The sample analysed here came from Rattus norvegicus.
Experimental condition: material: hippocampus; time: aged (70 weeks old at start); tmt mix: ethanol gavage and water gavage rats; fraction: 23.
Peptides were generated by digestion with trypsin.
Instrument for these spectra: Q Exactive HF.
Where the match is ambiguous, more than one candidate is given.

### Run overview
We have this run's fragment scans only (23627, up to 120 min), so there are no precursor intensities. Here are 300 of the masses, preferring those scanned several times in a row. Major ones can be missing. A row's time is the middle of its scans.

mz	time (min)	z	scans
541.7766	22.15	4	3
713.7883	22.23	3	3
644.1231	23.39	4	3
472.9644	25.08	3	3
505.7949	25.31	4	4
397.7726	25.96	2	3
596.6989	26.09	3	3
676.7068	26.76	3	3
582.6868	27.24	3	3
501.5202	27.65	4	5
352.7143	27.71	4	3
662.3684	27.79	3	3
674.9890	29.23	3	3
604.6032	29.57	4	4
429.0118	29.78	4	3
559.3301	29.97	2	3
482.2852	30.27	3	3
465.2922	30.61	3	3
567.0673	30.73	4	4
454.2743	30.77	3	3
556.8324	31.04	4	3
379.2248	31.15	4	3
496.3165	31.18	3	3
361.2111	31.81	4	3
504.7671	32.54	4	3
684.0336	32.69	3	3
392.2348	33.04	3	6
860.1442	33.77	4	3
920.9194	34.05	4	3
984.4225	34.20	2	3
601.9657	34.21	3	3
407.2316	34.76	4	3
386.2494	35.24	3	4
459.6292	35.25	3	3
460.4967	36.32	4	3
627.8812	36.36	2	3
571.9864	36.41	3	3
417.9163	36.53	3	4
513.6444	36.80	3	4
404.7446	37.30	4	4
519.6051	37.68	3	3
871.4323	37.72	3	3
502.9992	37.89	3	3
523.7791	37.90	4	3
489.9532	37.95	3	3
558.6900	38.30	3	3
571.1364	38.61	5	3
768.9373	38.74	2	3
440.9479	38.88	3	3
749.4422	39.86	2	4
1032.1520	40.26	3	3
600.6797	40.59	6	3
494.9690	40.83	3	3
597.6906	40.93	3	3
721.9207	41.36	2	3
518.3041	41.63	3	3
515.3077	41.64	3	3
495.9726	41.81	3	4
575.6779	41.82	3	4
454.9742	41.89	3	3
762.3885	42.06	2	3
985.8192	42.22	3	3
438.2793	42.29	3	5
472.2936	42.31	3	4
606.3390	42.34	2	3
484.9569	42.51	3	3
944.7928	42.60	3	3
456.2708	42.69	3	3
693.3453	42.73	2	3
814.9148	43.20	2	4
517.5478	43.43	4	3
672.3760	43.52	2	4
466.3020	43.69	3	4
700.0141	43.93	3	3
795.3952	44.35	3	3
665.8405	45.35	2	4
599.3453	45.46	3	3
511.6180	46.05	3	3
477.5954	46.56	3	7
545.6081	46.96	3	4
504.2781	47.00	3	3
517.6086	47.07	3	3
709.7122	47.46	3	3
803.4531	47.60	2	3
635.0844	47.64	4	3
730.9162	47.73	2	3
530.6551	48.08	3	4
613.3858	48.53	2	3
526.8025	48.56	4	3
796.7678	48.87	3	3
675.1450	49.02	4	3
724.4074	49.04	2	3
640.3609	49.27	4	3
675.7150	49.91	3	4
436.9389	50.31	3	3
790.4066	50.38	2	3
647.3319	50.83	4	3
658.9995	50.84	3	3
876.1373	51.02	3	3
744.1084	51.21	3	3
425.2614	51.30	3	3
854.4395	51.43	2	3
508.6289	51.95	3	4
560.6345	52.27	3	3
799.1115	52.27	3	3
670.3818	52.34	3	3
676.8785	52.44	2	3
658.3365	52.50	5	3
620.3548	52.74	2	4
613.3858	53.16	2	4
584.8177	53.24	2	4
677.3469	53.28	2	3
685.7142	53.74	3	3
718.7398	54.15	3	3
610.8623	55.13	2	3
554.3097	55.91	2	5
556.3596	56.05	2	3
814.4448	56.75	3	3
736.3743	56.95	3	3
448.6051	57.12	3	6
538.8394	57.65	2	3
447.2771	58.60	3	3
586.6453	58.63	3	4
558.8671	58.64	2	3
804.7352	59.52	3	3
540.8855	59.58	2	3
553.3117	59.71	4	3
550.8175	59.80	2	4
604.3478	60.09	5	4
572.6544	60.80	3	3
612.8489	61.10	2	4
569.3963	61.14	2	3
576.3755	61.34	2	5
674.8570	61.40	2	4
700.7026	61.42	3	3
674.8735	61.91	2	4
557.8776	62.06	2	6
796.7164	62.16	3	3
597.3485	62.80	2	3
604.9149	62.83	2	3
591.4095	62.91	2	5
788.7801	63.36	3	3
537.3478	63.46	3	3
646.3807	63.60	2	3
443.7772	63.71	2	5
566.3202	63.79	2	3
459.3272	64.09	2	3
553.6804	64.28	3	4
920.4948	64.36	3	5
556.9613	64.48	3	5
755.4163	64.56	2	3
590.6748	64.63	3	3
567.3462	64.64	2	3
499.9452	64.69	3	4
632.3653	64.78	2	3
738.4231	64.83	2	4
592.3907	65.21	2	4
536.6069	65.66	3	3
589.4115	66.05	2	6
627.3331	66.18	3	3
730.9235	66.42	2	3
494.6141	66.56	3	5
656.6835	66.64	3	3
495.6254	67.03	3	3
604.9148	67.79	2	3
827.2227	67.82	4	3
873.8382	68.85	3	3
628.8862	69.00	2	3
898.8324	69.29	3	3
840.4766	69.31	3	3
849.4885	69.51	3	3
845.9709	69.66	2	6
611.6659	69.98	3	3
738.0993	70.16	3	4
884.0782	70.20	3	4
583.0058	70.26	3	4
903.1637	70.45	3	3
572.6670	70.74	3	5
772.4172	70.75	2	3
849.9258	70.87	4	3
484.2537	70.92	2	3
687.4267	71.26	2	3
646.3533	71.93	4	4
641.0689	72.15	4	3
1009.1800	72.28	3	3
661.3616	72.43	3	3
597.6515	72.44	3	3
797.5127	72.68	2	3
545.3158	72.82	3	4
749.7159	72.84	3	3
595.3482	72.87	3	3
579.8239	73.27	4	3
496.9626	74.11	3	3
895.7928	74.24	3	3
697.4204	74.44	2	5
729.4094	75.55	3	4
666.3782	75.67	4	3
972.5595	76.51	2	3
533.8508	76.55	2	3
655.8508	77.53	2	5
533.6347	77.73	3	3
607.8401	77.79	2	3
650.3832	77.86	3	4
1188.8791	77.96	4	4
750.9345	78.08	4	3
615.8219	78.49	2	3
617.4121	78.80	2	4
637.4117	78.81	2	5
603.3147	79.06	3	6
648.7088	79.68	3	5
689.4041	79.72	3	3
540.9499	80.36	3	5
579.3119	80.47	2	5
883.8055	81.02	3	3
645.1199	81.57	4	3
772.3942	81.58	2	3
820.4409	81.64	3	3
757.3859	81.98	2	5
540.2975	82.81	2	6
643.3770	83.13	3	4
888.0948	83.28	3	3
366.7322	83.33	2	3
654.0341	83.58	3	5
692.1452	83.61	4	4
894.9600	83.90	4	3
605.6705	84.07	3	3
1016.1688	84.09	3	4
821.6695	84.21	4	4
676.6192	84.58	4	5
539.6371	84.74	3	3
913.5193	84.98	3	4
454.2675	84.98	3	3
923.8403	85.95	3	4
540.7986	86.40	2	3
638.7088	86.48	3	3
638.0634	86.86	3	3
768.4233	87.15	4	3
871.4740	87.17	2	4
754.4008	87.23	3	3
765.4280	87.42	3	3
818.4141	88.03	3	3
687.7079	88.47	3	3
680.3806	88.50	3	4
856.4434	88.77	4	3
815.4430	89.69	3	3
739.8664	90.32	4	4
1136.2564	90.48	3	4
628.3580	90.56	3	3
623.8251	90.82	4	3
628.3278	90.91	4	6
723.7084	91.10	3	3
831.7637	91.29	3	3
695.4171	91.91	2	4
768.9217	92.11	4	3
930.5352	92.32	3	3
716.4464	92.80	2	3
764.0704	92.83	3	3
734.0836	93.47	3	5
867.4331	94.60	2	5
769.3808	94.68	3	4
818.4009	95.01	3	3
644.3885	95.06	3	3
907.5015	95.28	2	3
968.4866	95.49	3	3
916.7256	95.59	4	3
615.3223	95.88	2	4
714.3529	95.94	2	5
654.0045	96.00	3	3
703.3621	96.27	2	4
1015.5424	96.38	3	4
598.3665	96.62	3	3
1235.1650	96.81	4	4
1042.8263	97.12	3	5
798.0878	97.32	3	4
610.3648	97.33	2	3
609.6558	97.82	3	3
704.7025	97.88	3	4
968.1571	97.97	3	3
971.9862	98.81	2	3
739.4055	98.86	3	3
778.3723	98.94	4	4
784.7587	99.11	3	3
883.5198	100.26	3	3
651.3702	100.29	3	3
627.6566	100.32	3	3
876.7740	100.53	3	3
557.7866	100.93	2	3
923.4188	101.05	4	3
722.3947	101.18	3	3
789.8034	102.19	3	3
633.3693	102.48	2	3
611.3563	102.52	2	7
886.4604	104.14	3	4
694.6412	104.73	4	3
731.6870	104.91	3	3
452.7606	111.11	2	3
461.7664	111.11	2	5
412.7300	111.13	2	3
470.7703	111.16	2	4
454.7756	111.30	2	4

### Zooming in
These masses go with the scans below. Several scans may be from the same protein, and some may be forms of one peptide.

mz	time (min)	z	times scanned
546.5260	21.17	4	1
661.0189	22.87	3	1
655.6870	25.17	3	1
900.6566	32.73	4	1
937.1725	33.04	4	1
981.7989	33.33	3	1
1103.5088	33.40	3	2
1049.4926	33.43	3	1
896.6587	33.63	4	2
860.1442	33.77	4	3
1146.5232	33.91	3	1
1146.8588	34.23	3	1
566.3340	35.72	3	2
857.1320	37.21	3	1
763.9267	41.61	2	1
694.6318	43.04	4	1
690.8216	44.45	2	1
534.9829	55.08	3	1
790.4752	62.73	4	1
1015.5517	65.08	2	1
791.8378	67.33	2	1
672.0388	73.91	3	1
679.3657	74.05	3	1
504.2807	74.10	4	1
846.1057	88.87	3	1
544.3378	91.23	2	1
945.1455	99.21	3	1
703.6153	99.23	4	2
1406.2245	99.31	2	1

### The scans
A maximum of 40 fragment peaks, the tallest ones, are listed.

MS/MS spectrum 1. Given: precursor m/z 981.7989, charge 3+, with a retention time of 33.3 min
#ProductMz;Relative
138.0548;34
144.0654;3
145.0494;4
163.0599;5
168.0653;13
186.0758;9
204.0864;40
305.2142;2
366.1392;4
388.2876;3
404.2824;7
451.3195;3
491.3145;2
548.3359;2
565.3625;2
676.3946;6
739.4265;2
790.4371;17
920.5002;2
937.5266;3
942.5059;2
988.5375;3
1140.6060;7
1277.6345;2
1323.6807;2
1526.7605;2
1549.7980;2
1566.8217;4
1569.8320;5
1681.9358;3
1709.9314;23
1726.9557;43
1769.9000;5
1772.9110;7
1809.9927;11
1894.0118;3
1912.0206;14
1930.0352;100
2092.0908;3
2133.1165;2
Candidates:
1. [+304.2071]-VSGQNPTSSN[+1216.4229]K[+304.2071], 90%
Source protein: Thy-1 membrane glycoprotein (Thy1, P01830)
Ion assignments:
138.0548,ox HexNAc fragment
144.0654,ox HexNAc fragment
168.0653,ox HexNAc-2H2O
186.0758,ox HexNAc-H2O
204.0864,ox HexNAc
305.2142,cleaved tag
366.1392,ox HexHexNAc
404.2824,b1
451.3195,y1
491.3145,b2
548.3359,b3
565.3625,y2
676.3946,b4
739.4265,y4
790.4371,b5
920.5002,y6-NH3
937.5266,y6
988.5375,b7
1323.6807,y10
1726.9557,Y0
1930.0352,Y1
2133.1165,Y2

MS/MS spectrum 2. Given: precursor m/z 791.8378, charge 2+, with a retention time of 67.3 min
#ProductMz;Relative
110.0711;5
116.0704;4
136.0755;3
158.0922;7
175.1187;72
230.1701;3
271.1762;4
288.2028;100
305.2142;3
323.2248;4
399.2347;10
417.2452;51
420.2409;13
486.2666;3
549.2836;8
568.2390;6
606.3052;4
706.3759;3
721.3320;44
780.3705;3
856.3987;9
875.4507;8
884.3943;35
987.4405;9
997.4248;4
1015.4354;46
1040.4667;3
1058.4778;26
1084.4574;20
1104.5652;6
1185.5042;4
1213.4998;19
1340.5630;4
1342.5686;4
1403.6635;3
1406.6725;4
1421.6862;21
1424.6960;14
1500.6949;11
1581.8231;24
Candidates:
1. [+304.2071]-DEGDYMC[+47.9847]ELR, 90%
Source protein: Thy-1 membrane glycoprotein (Thy1, P01830)
Ion assignments:
136.0755,Imm-Y
158.0922,y1-NH3
175.1187,y1
271.1762,y2-NH3
288.2028,y2
305.2142,cleaved tag
399.2347,y3-H2O
417.2452,y3
420.2409,b1
549.2836,b2
568.2390,y4
606.3052,b3
721.3320,b4
856.3987,a5
884.3943,b5
987.4405,a6
997.4248,b6-H2O
1015.4354,b6

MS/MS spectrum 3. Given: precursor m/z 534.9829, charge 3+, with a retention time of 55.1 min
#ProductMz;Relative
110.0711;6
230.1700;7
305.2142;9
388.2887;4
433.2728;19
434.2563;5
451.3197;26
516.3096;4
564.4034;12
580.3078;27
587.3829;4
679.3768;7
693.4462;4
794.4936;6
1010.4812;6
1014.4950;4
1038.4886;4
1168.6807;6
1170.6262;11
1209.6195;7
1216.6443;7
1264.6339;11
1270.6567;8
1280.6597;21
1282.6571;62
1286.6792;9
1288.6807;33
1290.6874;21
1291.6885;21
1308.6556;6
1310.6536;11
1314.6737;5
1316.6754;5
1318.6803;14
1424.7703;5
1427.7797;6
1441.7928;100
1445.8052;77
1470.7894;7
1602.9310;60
Candidates:
1. [+304.2071]-AQSAFTELK[+304.2071], 75%
Ion assignments:
305.2142,cleaved tag
451.3197,y1
564.4034,y2
693.4462,y3
794.4936,y4
1602.9310,parent

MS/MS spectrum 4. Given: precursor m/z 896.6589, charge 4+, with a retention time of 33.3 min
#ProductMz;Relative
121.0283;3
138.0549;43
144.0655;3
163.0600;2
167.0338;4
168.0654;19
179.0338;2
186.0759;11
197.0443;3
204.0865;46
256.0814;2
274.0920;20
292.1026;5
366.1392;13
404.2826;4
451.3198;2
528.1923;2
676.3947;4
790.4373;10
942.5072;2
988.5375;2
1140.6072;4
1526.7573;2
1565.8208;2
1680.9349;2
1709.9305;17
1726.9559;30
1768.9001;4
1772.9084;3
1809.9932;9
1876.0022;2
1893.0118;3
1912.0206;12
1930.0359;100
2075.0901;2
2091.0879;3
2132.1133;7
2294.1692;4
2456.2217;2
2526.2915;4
Candidates:
1. [+304.2071]-VSGQNPTSSNK[+304.2071], glycosylated (about 1857 Da of glycan, composition uncertain), 90%
Source protein: Thy-1 membrane glycoprotein (Thy1, P01830)
Ion assignments:
138.0549,ox HexNAc fragment
144.0655,ox HexNAc fragment
168.0654,ox HexNAc-2H2O
186.0759,ox HexNAc-H2O
204.0865,ox HexNAc
274.0920,ox NeuAc-H2O
292.1026,ox NeuAc
366.1392,ox HexHexNAc
404.2826,b1
451.3198,y1
528.1923,ox Hex2HexNAc
676.3947,b4
790.4373,b5
988.5375,b7
1726.9559,Y0
1930.0359,Y1

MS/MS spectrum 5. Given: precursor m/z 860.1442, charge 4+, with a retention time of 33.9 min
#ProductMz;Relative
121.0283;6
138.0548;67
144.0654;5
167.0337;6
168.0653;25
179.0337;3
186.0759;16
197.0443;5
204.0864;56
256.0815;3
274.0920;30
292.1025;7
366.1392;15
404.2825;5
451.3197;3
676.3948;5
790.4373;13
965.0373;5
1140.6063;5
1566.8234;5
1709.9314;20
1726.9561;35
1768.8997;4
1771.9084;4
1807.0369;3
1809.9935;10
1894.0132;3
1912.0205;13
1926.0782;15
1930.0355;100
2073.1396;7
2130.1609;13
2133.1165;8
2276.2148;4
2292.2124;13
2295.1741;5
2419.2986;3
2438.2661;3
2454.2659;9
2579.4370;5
Candidates:
1. [+304.2071]-VSGQNPTSSN[+1710.5977]K[+304.2071], 90%
Source protein: Thy-1 membrane glycoprotein (Thy1, P01830)
Ion assignments:
138.0548,ox HexNAc fragment
144.0654,ox HexNAc fragment
168.0653,ox HexNAc-2H2O
186.0759,ox HexNAc-H2O
204.0864,ox HexNAc
274.0920,ox NeuAc-H2O
292.1025,ox NeuAc
366.1392,ox HexHexNAc
404.2825,b1
451.3197,y1
676.3948,b4
790.4373,b5
1726.9561,Y0
1930.0355,Y1
2133.1165,Y2
2295.1741,Y3

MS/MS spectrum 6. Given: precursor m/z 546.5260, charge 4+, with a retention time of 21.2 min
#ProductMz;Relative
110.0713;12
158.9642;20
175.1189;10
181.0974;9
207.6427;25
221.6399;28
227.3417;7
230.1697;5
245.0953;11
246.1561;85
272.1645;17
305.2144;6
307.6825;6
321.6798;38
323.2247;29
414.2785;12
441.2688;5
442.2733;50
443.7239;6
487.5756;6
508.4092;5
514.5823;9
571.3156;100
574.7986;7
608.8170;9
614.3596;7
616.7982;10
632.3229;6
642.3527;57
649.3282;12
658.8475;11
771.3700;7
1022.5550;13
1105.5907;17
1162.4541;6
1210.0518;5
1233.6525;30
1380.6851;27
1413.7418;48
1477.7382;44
Candidates: unassigned

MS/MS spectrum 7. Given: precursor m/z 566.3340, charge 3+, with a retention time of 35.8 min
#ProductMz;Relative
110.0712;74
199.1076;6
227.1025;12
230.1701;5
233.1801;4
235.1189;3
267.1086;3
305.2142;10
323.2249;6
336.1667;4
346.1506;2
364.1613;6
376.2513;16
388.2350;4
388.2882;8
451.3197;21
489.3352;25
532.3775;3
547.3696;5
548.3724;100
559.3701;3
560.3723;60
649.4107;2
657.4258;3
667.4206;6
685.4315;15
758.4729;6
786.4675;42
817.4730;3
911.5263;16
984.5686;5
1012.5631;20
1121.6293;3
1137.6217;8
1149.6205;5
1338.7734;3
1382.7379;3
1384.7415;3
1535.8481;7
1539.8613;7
Candidates:
1. [+304.2071]-ALAPEPEHPK[+304.2071], 99%
Source protein: Adenylate kinase 2, mitochondrial (Ak2, A6ISG8)
Ion assignments:
110.0712,Imm-H
199.1076,internal PE-CO
227.1025,internal PE
235.1189,internal HP
267.1086,internal EH
305.2142,cleaved tag
346.1506,internal PEH-H2O
364.1613,internal PEH
376.2513,b1
451.3197,y1
489.3352,b2
532.3775,a3
548.3724,y2
560.3723,b3
657.4258,b4
667.4206,y3-H2O
685.4315,y3
758.4729,a5
786.4675,b5
911.5263,y5
984.5686,a7
1012.5631,b7
1121.6293,a8
1137.6217,y7
1149.6205,b8

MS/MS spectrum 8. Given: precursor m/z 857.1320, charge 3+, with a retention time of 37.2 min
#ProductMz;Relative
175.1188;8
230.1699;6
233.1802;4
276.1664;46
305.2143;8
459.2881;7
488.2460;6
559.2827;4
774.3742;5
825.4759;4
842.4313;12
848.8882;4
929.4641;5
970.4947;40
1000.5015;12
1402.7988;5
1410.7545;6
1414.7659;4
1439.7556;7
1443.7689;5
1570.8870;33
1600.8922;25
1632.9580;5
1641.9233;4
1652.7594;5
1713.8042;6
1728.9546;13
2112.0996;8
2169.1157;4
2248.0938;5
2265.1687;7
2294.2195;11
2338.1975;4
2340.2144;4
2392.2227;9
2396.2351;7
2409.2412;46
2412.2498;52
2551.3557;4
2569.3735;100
Candidates: not identified

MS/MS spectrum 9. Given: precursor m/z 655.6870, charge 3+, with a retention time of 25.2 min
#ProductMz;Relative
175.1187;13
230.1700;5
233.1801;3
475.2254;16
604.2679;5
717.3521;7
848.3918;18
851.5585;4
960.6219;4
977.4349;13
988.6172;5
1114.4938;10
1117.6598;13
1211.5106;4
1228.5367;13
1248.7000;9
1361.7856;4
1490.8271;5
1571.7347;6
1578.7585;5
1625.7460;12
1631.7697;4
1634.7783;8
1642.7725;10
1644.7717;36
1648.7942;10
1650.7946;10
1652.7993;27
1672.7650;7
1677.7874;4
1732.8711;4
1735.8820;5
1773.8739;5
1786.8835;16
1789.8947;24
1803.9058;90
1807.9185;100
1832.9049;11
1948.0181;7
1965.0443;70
Candidates:
1. [+304.2071]-K[+304.2071]NHEMLEGNER, 99%
Source protein: Glutamate receptor 2 (Gria2, P19491)
Ion assignments:
175.1187,y1
475.2254,y4
604.2679,y5
717.3521,y6
848.3918,y7
851.5585,b2
960.6219,a3
977.4349,y8
988.6172,b3
1114.4938,y9
1117.6598,b4
1211.5106,y10-NH3
1228.5367,y10
1248.7000,b5
1361.7856,b6
1490.8271,b7
1965.0443,parent

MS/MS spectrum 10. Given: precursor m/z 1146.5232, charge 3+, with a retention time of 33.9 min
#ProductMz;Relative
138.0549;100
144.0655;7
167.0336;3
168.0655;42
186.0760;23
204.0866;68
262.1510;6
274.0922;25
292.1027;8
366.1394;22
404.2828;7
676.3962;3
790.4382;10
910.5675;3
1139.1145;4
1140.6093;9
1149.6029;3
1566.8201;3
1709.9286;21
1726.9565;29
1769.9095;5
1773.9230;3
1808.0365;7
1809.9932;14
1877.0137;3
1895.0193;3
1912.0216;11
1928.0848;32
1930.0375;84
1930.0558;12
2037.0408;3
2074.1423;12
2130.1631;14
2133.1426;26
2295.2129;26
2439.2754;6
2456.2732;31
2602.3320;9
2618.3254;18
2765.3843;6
Candidates:
1. [+304.2071]-VSGQNPTSSN[+1710.5977]K[+304.2071], 90%
Source protein: Thy-1 membrane glycoprotein (Thy1, P01830)
Ion assignments:
138.0549,ox HexNAc fragment
144.0655,ox HexNAc fragment
168.0655,ox HexNAc-2H2O
186.0760,ox HexNAc-H2O
204.0866,ox HexNAc
274.0922,ox NeuAc-H2O
292.1027,ox NeuAc
366.1394,ox HexHexNAc
404.2828,b1
676.3962,b4
790.4382,b5
1726.9565,Y0
1930.0375,Y1
2133.1426,Y2
2295.2129,Y3

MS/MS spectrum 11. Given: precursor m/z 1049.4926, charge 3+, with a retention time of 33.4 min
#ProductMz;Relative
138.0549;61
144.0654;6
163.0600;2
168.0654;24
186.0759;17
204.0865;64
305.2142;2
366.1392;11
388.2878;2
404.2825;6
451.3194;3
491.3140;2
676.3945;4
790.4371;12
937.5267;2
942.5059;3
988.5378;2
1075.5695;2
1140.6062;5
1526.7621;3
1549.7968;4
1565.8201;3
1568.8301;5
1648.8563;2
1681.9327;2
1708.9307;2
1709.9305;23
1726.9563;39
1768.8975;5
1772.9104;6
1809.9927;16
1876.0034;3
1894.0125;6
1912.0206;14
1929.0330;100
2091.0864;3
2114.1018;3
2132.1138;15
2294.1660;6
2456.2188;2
Candidates: not identified

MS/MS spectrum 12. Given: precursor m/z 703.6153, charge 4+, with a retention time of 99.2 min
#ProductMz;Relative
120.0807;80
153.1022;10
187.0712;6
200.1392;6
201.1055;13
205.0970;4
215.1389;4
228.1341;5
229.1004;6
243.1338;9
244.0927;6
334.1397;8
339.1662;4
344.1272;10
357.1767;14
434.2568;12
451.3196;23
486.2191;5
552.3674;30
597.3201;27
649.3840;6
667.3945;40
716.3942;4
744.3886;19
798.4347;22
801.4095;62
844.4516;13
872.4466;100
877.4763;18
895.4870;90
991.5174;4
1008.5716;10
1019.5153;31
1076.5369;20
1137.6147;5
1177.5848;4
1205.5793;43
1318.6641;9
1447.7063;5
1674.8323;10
Candidates:
1. [+304.2071]-EYFGAFGEIENIELPMDTK[+304.2071], 99%
Source protein: Heterogeneous nuclear ribonucleoprotein D-like (Hnrnpdl, Q3SWU3)
Ion assignments:
120.0807,Imm-F
187.0712,internal GE
200.1392,internal NI-CO
201.1055,internal PM-CO
205.0970,internal FG
215.1389,internal EI-CO
228.1341,internal NI
229.1004,internal PM
243.1338,internal EI
244.0927,internal EN
334.1397,internal FGE
339.1662,internal IEN-H2O
344.1272,internal PMD
357.1767,internal IEN
434.2568,b1
451.3196,y1
486.2191,internal EIEN
552.3674,y2
597.3201,b2
649.3840,y3-H2O
667.3945,y3
716.3942,a3
744.3886,b3
798.4347,y4
801.4095,b4
844.4516,a5
872.4466,b5
877.4763,y5-H2O
895.4870,y5
991.5174,a6
1008.5716,y6
1019.5153,b6
1076.5369,b7
1137.6147,y7
1177.5848,a8
1205.5793,b8
1318.6641,b9
1447.7063,b10
1674.8323,b12

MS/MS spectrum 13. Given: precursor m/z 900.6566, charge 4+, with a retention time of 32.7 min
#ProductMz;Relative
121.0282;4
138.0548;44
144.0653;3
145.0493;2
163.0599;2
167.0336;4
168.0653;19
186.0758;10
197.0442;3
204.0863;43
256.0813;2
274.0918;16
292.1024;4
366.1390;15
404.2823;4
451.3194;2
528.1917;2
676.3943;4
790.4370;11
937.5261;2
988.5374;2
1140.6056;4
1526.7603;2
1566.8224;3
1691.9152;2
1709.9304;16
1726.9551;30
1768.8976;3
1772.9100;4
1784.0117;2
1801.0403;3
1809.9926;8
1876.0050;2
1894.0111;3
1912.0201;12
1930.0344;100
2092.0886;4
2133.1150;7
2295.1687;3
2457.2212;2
Candidates:
1. [+304.2071]-VSGQNPTSSN[+1872.6505]K[+304.2071], 90%
Source protein: Thy-1 membrane glycoprotein (Thy1, P01830)
Ion assignments:
138.0548,ox HexNAc fragment
144.0653,ox HexNAc fragment
168.0653,ox HexNAc-2H2O
186.0758,ox HexNAc-H2O
204.0863,ox HexNAc
274.0918,ox NeuAc-H2O
292.1024,ox NeuAc
366.1390,ox HexHexNAc
404.2823,b1
451.3194,y1
528.1917,ox Hex2HexNAc
676.3943,b4
790.4370,b5
937.5261,y6
988.5374,b7
1726.9551,Y0
1930.0344,Y1
2133.1150,Y2
2295.1687,Y3
2457.2212,Y4

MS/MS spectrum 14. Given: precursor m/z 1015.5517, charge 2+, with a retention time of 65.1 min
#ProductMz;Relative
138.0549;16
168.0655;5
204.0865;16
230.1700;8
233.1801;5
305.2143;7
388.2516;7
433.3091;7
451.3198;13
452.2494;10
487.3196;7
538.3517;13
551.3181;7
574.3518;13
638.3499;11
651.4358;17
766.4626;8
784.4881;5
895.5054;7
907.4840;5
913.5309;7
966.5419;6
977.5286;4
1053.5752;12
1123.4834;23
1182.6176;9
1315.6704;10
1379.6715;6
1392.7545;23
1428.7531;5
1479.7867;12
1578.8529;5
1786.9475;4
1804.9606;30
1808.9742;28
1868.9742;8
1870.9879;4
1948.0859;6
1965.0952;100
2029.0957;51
Candidates:
1. [+304.2071]-M[+15.9949]VSPIESAEDLSK[+304.2071], 99%
Source protein: Glutamate receptor 2 (Gria2, P19491)
Ion assignments:
305.2143,cleaved tag
433.3091,y1-H2O
451.3198,y1
452.2494,b1
487.3196,b2-CH4SO
538.3517,y2
551.3181,b2
574.3518,b3-CH4SO
638.3499,b3
651.4358,y3
766.4626,y4
784.4881,b5-CH4SO
895.5054,y5
913.5309,b6-CH4SO
966.5419,y6
977.5286,b6
1053.5752,y7
1182.6176,y8
1315.6704,b10-CH4SO
1379.6715,b10
1392.7545,y10
1428.7531,b11-CH4SO
1479.7867,y11
1578.8529,y12

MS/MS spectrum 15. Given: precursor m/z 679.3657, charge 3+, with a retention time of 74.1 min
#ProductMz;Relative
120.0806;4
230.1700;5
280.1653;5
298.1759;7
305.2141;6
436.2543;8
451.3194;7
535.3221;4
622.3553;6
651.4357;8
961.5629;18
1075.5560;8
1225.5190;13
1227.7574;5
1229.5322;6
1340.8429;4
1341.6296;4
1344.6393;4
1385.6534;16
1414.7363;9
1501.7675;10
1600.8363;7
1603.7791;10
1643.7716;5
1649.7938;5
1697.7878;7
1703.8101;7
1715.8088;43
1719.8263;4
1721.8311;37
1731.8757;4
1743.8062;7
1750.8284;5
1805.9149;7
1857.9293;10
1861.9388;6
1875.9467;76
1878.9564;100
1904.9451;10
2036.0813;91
Candidates:
1. [+304.2071]-MVSPIESAEDLSK[+304.2071] with a sodium ion in place of a proton (+21.982 Da) (unlocalised), 40%
Source protein: Glutamate receptor 2 (Gria2, P19491), if the peptide is right
Ion assignments:
305.2141,cleaved tag
436.2543,b1
451.3194,y1
535.3221,b2
622.3553,b3
651.4357,y3
1075.5560,y7
1385.6534,b10
1414.7363,y10
1501.7675,y11
1600.8363,y12
2036.0813,parent

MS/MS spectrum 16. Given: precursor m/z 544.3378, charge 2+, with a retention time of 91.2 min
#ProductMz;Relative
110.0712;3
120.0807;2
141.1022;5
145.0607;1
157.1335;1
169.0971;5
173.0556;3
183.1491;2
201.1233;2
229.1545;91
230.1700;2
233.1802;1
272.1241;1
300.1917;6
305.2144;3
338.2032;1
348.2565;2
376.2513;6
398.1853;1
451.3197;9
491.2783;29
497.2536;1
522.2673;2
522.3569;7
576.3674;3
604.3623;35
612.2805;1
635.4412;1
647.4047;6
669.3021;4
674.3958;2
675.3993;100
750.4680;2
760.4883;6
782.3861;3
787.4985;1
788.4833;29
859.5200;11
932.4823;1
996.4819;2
Candidates:
1. [+304.2071]-ADIAIAPL, 99%
Source protein: Glutamate receptor 2 (Gria2, P19491)
Ion assignments:
141.1022,internal AP-CO
169.0971,internal AP
229.1545,y2
300.1917,y3
305.2144,cleaved tag
348.2565,a1
376.2513,b1
491.2783,b2
576.3674,a3
604.3623,b3
647.4047,a4
675.3993,b4
760.4883,a5
788.4833,b5
859.5200,b6

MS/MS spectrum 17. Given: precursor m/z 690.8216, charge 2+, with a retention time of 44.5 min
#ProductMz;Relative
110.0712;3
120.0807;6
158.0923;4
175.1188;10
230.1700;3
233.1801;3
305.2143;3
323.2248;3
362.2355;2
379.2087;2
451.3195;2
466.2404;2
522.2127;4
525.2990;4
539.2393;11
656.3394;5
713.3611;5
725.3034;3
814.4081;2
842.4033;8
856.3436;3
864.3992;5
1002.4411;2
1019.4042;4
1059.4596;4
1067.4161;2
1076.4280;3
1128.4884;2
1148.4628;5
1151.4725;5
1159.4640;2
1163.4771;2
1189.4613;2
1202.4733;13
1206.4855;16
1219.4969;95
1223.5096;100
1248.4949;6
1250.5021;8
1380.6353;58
Candidates:
1. [+304.2071]-GYMGEC[+57.0215]GFR, 99%
Source protein: Alanine aminotransferase 1 (Gpt, P25409)
Ion assignments:
120.0807,Imm-F
158.0923,y1-NH3
175.1188,y1
305.2143,cleaved tag
362.2355,b1
379.2087,y3
522.2127,y4-NH3
525.2990,b2
539.2393,y4
656.3394,b3
713.3611,b4
725.3034,y6
814.4081,a5
842.4033,b5
856.3436,y7
1002.4411,b6
1019.4042,y8
1059.4596,b7
1380.6353,parent

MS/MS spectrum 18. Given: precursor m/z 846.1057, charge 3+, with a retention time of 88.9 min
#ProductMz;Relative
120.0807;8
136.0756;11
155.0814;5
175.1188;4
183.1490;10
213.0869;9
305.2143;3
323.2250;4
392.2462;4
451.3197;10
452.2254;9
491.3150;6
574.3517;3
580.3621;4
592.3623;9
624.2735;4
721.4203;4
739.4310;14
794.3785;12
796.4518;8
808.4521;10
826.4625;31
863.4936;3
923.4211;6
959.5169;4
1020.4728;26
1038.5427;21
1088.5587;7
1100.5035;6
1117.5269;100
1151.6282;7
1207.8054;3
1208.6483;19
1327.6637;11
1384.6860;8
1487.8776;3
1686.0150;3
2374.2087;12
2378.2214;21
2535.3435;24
Candidates:
1. [+304.2071]-SVTFSPDLGPIPPEGLGDYNR with an M+1 precursor, 99%
Source protein: Calmodulin regulated spectrin-associated protein family, member 3 (Camsap3, A0A8I6AHT4)
Ion assignments:
120.0807,Imm-F
136.0756,Imm-Y
155.0814,internal GP
175.1188,y1
213.0869,internal PD
305.2143,cleaved tag
392.2462,b1
452.2254,y3
491.3150,b2
574.3517,b3-H2O
592.3623,b3
624.2735,y5
721.4203,b4-H2O
739.4310,b4
794.3785,y7
808.4521,b5-H2O
826.4625,b5
923.4211,y8
1020.4728,y9
1038.5427,b7
1100.5035,y10-NH3
1117.5269,y10
1151.6282,b8
1208.6483,b9
1327.6637,y12
1384.6860,y13

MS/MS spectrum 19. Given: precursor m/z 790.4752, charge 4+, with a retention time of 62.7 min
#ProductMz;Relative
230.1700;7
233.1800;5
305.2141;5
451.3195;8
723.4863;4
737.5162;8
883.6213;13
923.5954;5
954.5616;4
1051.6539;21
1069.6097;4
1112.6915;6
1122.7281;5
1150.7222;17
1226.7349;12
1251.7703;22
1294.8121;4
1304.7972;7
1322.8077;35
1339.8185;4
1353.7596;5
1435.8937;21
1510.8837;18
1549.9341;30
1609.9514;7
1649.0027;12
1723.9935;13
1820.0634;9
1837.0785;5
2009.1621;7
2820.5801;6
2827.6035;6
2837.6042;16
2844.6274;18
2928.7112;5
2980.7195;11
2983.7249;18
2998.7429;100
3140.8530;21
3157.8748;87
Candidates:
1. [+304.2071]-K[+304.2071]WQVTAINVGNINNDK[+304.2071]K[+304.2071], 99%
Source protein: Glutamate receptor 2 (Gria2, P19491)
Ion assignments:
305.2141,cleaved tag
451.3195,y1
737.5162,b1
883.6213,y2
923.5954,b2
954.5616,y12²⁺
1051.6539,b3
1112.6915,y4
1122.7281,a4
1150.7222,b4
1226.7349,y5
1251.7703,b5
1294.8121,a6
1304.7972,b6-H2O
1322.8077,b6
1339.8185,y6
1435.8937,b7
1510.8837,y8
1549.9341,b8
1609.9514,y9
1649.0027,b9
1723.9935,y10
1820.0634,b11
1837.0785,y11
2009.1621,y13

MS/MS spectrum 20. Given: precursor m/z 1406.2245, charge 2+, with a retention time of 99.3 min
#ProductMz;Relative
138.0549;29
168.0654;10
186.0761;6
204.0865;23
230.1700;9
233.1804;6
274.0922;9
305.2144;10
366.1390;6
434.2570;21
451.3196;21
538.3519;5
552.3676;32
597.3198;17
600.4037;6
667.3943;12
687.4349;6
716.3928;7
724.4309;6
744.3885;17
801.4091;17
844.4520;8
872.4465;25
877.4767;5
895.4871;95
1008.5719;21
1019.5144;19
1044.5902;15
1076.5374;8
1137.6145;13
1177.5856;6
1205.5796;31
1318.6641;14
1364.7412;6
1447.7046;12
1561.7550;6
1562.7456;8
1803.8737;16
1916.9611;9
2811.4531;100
Same neutral mass as scan 12, in a different charge state and at about the same time. Recurring here: that scan's b9, b10, y1, y2, y3, y5, y6 and y7.
Candidates:
1. [+304.2071]-EYFGAFGEIENIELPMDTK[+304.2071], 99%
Source protein: Heterogeneous nuclear ribonucleoprotein D-like (Hnrnpdl, Q3SWU3)
Ion assignments:
305.2144,cleaved tag
434.2570,b1
451.3196,y1
552.3676,y2
597.3198,b2
667.3943,y3
716.3928,a3
744.3885,b3
801.4091,b4
844.4520,a5
872.4465,b5
877.4767,y5-H2O
895.4871,y5
1008.5719,y6
1019.5144,b6
1076.5374,b7
1137.6145,y7
1177.5856,a8
1205.5796,b8
1318.6641,b9
1364.7412,y9
1447.7046,b10
1561.7550,b11
1562.7456,b11 13C
1803.8737,b13
1916.9611,b14
2811.4531,parent

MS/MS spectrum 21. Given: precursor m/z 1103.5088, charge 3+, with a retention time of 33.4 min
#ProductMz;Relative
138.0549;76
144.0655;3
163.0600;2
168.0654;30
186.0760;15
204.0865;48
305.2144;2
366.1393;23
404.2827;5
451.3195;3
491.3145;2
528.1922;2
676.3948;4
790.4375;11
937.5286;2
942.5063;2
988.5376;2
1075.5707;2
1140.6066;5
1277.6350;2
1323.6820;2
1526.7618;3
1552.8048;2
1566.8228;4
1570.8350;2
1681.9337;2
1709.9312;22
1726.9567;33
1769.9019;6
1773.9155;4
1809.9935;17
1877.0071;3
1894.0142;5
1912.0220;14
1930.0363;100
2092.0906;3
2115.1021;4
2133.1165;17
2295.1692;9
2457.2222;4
Candidates:
1. [+304.2071]-VSGQNPTSSN[+1581.5551]K[+304.2071], 90%
Source protein: Thy-1 membrane glycoprotein (Thy1, P01830)
Ion assignments:
138.0549,ox HexNAc fragment
144.0655,ox HexNAc fragment
168.0654,ox HexNAc-2H2O
186.0760,ox HexNAc-H2O
204.0865,ox HexNAc
305.2144,cleaved tag
366.1393,ox HexHexNAc
404.2827,b1
451.3195,y1
491.3145,b2
528.1922,ox Hex2HexNAc
676.3948,b4
790.4375,b5
937.5286,y6
988.5376,b7
1075.5707,b8
1323.6820,y10
1726.9567,Y0
1930.0363,Y1
2133.1165,Y2
2295.1692,Y3
2457.2222,Y4

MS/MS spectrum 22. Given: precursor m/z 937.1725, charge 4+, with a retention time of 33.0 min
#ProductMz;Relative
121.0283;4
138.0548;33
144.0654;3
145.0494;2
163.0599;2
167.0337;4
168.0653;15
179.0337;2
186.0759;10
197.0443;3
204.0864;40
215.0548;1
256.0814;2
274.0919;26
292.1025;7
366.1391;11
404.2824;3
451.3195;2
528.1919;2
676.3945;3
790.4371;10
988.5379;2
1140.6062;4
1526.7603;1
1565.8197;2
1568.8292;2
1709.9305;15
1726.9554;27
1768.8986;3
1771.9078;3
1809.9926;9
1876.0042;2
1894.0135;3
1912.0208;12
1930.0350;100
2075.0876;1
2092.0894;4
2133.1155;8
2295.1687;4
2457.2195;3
Candidates:
1. [+304.2071]-VSGQNPTSSNK[+304.2071] carrying about 2019 Da of N-glycan of unsettled composition, 90%
Source protein: Thy-1 membrane glycoprotein (Thy1, P01830)
Ion assignments:
138.0548,ox HexNAc fragment
144.0654,ox HexNAc fragment
168.0653,ox HexNAc-2H2O
186.0759,ox HexNAc-H2O
204.0864,ox HexNAc
274.0919,ox NeuAc-H2O
292.1025,ox NeuAc
366.1391,ox HexHexNAc
404.2824,b1
451.3195,y1
528.1919,ox Hex2HexNAc
676.3945,b4
790.4371,b5
988.5379,b7
1726.9554,Y0
1930.0350,Y1
2133.1155,Y2
2295.1687,Y3
2457.2195,Y4

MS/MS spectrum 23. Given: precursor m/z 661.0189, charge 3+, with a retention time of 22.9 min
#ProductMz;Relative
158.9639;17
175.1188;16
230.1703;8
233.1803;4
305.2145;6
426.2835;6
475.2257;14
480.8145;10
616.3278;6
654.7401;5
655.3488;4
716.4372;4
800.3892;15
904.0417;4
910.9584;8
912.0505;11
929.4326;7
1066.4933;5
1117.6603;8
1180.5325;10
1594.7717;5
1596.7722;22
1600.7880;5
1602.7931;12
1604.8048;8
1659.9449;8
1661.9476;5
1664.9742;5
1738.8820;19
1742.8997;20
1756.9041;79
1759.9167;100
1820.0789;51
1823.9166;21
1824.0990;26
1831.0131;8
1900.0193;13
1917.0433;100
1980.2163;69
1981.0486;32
Compared with scan 9, the neutral mass is about 16.00 Da heavier. Recurring here: that scan's b4, y1 and y4.
Candidates:
1. [+304.2071]-K[+304.2071]NHEM[+15.9949]LEGNER, 90%
Source protein: Glutamate receptor 2 (Gria2, P19491)
Ion assignments:
175.1188,y1
305.2145,cleaved tag
426.2835,b2²⁺
475.2257,y4
655.3488,parent-NH3³⁺
800.3892,y7-CH4SO
929.4326,y8-CH4SO
1066.4933,y9-CH4SO
1117.6603,b4
1180.5325,y10-CH4SO
1981.0486,parent

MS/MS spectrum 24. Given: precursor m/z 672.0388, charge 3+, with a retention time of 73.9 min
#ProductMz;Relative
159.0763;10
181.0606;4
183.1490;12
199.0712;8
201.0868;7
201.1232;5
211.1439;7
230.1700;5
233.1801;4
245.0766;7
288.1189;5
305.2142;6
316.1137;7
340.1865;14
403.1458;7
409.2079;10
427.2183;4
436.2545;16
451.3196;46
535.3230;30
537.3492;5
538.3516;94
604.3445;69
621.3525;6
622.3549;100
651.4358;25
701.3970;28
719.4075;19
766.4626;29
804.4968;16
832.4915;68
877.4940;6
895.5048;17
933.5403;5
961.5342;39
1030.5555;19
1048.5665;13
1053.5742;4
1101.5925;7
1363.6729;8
Compared with scan 14, the neutral mass is about 15.99 Da lighter. Recurring here: scan 14's y1, y2, y3, y4, y5 and y7. Shifted by that mass: that scan's b1 to 436.2545, b2 to 535.3230, b3 to 622.3549, b6 to 961.5342, b10 to 1363.6729.
Candidates:
1. [+304.2071]-MVSPIESAEDLSK[+304.2071], 99%
Source protein: Glutamate receptor 2 (Gria2, P19491)
Ion assignments:
159.0763,internal SA
183.1490,internal PI-CO
201.0868,internal AE
201.1232,internal LS
211.1439,internal PI
245.0766,internal ED
288.1189,internal ESA
305.2142,cleaved tag
316.1137,internal AED
340.1865,internal PIE
403.1458,internal SAED
427.2183,internal SPIE
436.2545,b1
451.3196,y1
535.3230,b2
538.3516,y2
604.3445,b3-H2O
622.3549,b3
651.4358,y3
701.3970,b4-H2O
719.4075,b4
766.4626,y4
804.4968,a5
832.4915,b5
877.4940,y5-H2O
895.5048,y5
933.5403,a6
961.5342,b6
1030.5555,b7-H2O
1048.5665,b7
1053.5742,y7
1101.5925,b8-H2O
1363.6729,b10

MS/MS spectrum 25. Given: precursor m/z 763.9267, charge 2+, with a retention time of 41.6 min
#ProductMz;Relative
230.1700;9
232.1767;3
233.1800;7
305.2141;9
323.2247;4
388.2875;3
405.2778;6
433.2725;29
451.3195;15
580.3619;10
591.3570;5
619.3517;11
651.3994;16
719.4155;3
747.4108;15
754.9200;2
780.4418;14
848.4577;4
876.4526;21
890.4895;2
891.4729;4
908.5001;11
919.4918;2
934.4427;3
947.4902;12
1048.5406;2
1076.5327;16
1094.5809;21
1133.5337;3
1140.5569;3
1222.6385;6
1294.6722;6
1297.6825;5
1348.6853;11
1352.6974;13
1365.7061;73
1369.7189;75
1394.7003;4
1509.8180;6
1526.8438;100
Candidates:
1. [+304.2071]-QWQEAEK[+304.2071], 99%
Source protein: Calmodulin regulated spectrin-associated protein family, member 3 (Camsap3, A0A8I6AHT4)
Ion assignments:
305.2141,cleaved tag
405.2778,a1
433.2725,b1
451.3195,y1
580.3619,y2
591.3570,a2
619.3517,b2
651.3994,y3
719.4155,a3
747.4108,b3
754.9200,parent-H2O²⁺
780.4418,y4
848.4577,a4
876.4526,b4
890.4895,y5-H2O
891.4729,y5-NH3
908.5001,y5
919.4918,a5
947.4902,b5
1048.5406,a6
1076.5327,b6
1094.5809,y6
1526.8438,parent

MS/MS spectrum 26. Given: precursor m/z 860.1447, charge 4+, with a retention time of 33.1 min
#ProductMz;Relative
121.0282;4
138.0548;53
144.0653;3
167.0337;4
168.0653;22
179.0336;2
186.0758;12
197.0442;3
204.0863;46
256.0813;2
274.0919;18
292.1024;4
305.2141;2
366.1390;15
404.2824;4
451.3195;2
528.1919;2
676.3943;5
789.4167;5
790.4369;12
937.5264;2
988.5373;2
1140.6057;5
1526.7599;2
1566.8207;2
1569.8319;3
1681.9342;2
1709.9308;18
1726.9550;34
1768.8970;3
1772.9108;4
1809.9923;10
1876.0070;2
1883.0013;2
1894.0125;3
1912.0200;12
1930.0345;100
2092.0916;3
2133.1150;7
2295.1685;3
Candidates:
1. [+304.2071]-VSGQNPTSSN[+1710.5977]K[+304.2071], 90%
Source protein: Thy-1 membrane glycoprotein (Thy1, P01830)
Ion assignments:
138.0548,ox HexNAc fragment
144.0653,ox HexNAc fragment
168.0653,ox HexNAc-2H2O
186.0758,ox HexNAc-H2O
204.0863,ox HexNAc
274.0919,ox NeuAc-H2O
292.1024,ox NeuAc
305.2141,cleaved tag
366.1390,ox HexHexNAc
404.2824,b1
451.3195,y1
528.1919,ox Hex2HexNAc
676.3943,b4
790.4369,b5
937.5264,y6
988.5373,b7
1726.9550,Y0
1930.0345,Y1
2133.1150,Y2
2295.1685,Y3

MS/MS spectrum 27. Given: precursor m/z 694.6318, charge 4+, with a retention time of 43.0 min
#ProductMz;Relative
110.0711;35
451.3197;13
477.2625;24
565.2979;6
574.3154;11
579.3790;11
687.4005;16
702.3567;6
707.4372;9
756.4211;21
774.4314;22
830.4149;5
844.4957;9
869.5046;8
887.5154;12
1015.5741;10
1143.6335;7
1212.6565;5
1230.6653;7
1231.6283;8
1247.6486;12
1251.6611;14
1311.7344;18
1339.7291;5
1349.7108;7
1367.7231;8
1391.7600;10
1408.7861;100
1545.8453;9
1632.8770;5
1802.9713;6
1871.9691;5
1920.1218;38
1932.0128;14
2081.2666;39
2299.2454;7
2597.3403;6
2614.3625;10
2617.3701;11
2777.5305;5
Candidates:
1. [+304.2071]-GDPLSLQQSHPPLQEHQQK[+304.2071], 99%
Source protein: Family with sequence similarity 171, member A1 (Fam171a1, A0ABK0M7I5)
Ion assignments:
110.0711,Imm-H
451.3197,y1
477.2625,b2
565.2979,internal PPLQE
574.3154,b3
579.3790,y2
687.4005,b4
702.3567,internal PPLQEH
707.4372,y3
756.4211,b5-H2O
774.4314,b5
844.4957,y4
869.5046,b6-H2O
887.5154,b6
1015.5741,b7
1143.6335,b8
1212.6565,b9-H2O
1230.6653,b9
1311.7344,y8
1339.7291,a10
1349.7108,b10-H2O
1367.7231,b10
1391.7600,y9-NH3
1408.7861,y9
1545.8453,y10
1632.8770,y11
1802.9713,b14
1871.9691,y13-NH3
1932.0128,b15
2299.2454,y17

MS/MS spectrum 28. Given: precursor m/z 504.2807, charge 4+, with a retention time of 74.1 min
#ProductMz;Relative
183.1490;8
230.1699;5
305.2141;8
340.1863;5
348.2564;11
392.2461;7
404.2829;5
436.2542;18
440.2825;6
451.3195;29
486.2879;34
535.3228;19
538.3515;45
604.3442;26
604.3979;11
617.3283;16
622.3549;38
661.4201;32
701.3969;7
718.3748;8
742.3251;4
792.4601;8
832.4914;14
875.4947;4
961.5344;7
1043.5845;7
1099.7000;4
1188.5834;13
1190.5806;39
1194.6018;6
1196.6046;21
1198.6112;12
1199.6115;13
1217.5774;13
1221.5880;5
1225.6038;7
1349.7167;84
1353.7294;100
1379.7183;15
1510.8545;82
The same neutral mass as scan 24, in a different charge state and at about the same time. Shared peaks include scan 24's b1, b2, b3, b5, b6, y1 and y2.
Candidates:
1. [+304.2071]-MVSPIESAEDLSK[+304.2071], 99%
Source protein: Glutamate receptor 2 (Gria2, P19491)
Ion assignments:
305.2141,cleaved tag
340.1863,internal PIE
436.2542,b1
451.3195,y1
535.3228,b2
538.3515,y2
604.3442,b3-H2O
622.3549,b3
701.3969,b4-H2O
832.4914,b5
961.5344,b6

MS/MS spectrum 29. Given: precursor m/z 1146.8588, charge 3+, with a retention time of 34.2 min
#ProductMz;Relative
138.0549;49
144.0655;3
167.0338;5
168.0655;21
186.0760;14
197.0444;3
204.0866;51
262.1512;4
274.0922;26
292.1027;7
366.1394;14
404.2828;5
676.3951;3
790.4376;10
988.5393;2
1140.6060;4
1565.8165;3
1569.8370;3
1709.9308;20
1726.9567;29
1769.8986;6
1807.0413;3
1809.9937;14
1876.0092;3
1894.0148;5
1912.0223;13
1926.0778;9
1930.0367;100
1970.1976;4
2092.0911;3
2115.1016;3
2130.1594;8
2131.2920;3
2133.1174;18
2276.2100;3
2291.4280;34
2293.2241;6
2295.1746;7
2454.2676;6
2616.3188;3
Candidates:
1. [+304.2071]-VSGQNPTSSN[+1710.5977]K[+304.2071] with an M+1 precursor, 90%
Source protein: Thy-1 membrane glycoprotein (Thy1, P01830)
Ion assignments:
138.0549,ox HexNAc fragment
144.0655,ox HexNAc fragment
168.0655,ox HexNAc-2H2O
186.0760,ox HexNAc-H2O
204.0866,ox HexNAc
274.0922,ox NeuAc-H2O
292.1027,ox NeuAc
366.1394,ox HexHexNAc
404.2828,b1
676.3951,b4
790.4376,b5
988.5393,b7
1726.9567,Y0
1930.0367,Y1
2133.1174,Y2
2295.1746,Y3

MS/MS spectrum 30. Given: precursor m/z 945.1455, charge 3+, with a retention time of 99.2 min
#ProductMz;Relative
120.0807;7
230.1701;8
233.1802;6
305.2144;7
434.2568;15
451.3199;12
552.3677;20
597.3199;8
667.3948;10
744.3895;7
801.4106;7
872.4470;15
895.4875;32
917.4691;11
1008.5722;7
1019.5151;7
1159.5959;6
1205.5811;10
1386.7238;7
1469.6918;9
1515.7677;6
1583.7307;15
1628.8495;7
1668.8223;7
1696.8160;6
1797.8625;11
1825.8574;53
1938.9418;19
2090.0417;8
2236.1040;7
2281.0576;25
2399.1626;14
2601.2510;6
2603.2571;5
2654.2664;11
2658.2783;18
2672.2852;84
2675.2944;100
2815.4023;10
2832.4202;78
Against scan 20, this peptide measures about 21.98 Da heavier. Recurring here: scan 20's b5, b6, b8, y1, y2, y3, y5 and y6. Shifted by that mass: that scan's b13 to 1825.8574, b14 to 1938.9418, y7 to 1159.5959, y9 to 1386.7238.
Candidates:
1. [+304.2071]-EYFGAFGEIENIELPMDTK[+304.2071] + a sodium ion in place of a proton (+21.982 Da) (site open), 90%
Source protein: Heterogeneous nuclear ribonucleoprotein D-like (Hnrnpdl, Q3SWU3)
Ion assignments:
120.0807,Imm-F
305.2144,cleaved tag
434.2568,b1
451.3199,y1
552.3677,y2
597.3199,b2
667.3948,y3
744.3895,b3
801.4106,b4
872.4470,b5
895.4875,y5
1008.5722,y6
1019.5151,b6
1159.5959,y7
1205.5811,b8
1386.7238,y9
1515.7677,y10
1628.8495,y11
1797.8625,a13
1825.8574,b13
1938.9418,b14
2090.0417,y16

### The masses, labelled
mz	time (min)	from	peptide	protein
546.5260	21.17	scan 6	unknown	-
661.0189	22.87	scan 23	[+304.2071]-K[+304.2071]NHEM[+15.9949]LEGNER	Gria2
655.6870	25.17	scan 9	[+304.2071]-K[+304.2071]NHEMLEGNER	Gria2
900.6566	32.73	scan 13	[+304.2071]-VSGQNPTSSN[+1872.6505]K[+304.2071]	Thy1
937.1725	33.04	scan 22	[+304.2071]-VSGQNPTSSNK[+304.2071] carrying about 2019 Da of N-glycan of unsettled composition	Thy1
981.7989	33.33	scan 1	[+304.2071]-VSGQNPTSSN[+1216.4229]K[+304.2071]	Thy1
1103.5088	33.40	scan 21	[+304.2071]-VSGQNPTSSN[+1581.5551]K[+304.2071]	Thy1
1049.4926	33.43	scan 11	unknown	-
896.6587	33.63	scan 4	[+304.2071]-VSGQNPTSSNK[+304.2071], glycosylated (about 1857 Da of glycan, composition uncertain)	Thy1
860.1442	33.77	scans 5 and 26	[+304.2071]-VSGQNPTSSN[+1710.5977]K[+304.2071]	Thy1
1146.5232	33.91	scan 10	[+304.2071]-VSGQNPTSSN[+1710.5977]K[+304.2071]	Thy1
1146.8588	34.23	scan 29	[+304.2071]-VSGQNPTSSN[+1710.5977]K[+304.2071] with an M+1 precursor	Thy1
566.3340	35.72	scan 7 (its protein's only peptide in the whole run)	[+304.2071]-ALAPEPEHPK[+304.2071]	Ak2 (rests on one peptide)
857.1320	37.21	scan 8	unknown	-
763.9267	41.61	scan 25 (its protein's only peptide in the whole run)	[+304.2071]-QWQEAEK[+304.2071]	Camsap3 (rests on one peptide)
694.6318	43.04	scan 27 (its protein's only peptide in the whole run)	[+304.2071]-GDPLSLQQSHPPLQEHQQK[+304.2071]	Fam171a1 (rests on one peptide)
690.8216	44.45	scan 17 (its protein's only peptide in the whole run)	[+304.2071]-GYMGEC[+57.0215]GFR	Gpt (rests on one peptide)
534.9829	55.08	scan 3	[+304.2071]-AQSAFTELK[+304.2071] (uncertain)	-
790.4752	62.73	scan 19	[+304.2071]-K[+304.2071]WQVTAINVGNINNDK[+304.2071]K[+304.2071]	Gria2
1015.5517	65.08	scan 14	[+304.2071]-M[+15.9949]VSPIESAEDLSK[+304.2071]	Gria2
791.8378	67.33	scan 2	[+304.2071]-DEGDYMC[+47.9847]ELR	Thy1
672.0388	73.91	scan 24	[+304.2071]-MVSPIESAEDLSK[+304.2071]	Gria2
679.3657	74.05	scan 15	[+304.2071]-MVSPIESAEDLSK[+304.2071], carrying a sodium ion in place of a proton (+21.982 Da) at an undetermined site (only a guess)	Gria2, if the peptide is right
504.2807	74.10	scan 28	[+304.2071]-MVSPIESAEDLSK[+304.2071]	Gria2
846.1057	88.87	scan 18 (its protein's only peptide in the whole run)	[+304.2071]-SVTFSPDLGPIPPEGLGDYNR with an M+1 precursor	Camsap3 (rests on one peptide)
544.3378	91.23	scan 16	[+304.2071]-ADIAIAPL	Gria2
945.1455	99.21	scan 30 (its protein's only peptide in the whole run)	[+304.2071]-EYFGAFGEIENIELPMDTK[+304.2071] and a sodium ion in place of a proton (+21.982 Da), position not fixed by the fragments	Hnrnpdl (rests on one peptide)
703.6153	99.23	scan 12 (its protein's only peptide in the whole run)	[+304.2071]-EYFGAFGEIENIELPMDTK[+304.2071]	Hnrnpdl (rests on one peptide)
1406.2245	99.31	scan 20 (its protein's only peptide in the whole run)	[+304.2071]-EYFGAFGEIENIELPMDTK[+304.2071]	Hnrnpdl (rests on one peptide)

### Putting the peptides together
- Scans 1, 2, 4, 5, 10, 13, 21, 22, 26 and 29: 2 peptides of Thy-1 membrane glycoprotein (Thy1, P01830). These scans cover residues 98-118 of its 161 residues.
- Scans 9, 14, 16, 19, 23, 24 and 28: 4 peptides of Glutamate receptor 2 (Gria2, P19491). These scans cover residues 172-188, 431-441, 493-500 and 650-662 of its 883 residues. Scan 15 may belong here too.
- Scans 18 and 25: 2 peptides of Calmodulin regulated spectrin-associated protein family, member 3 (Camsap3, A0A8I6AHT4). These scans cover residues 708-728 and 949-955 of its 1281 residues.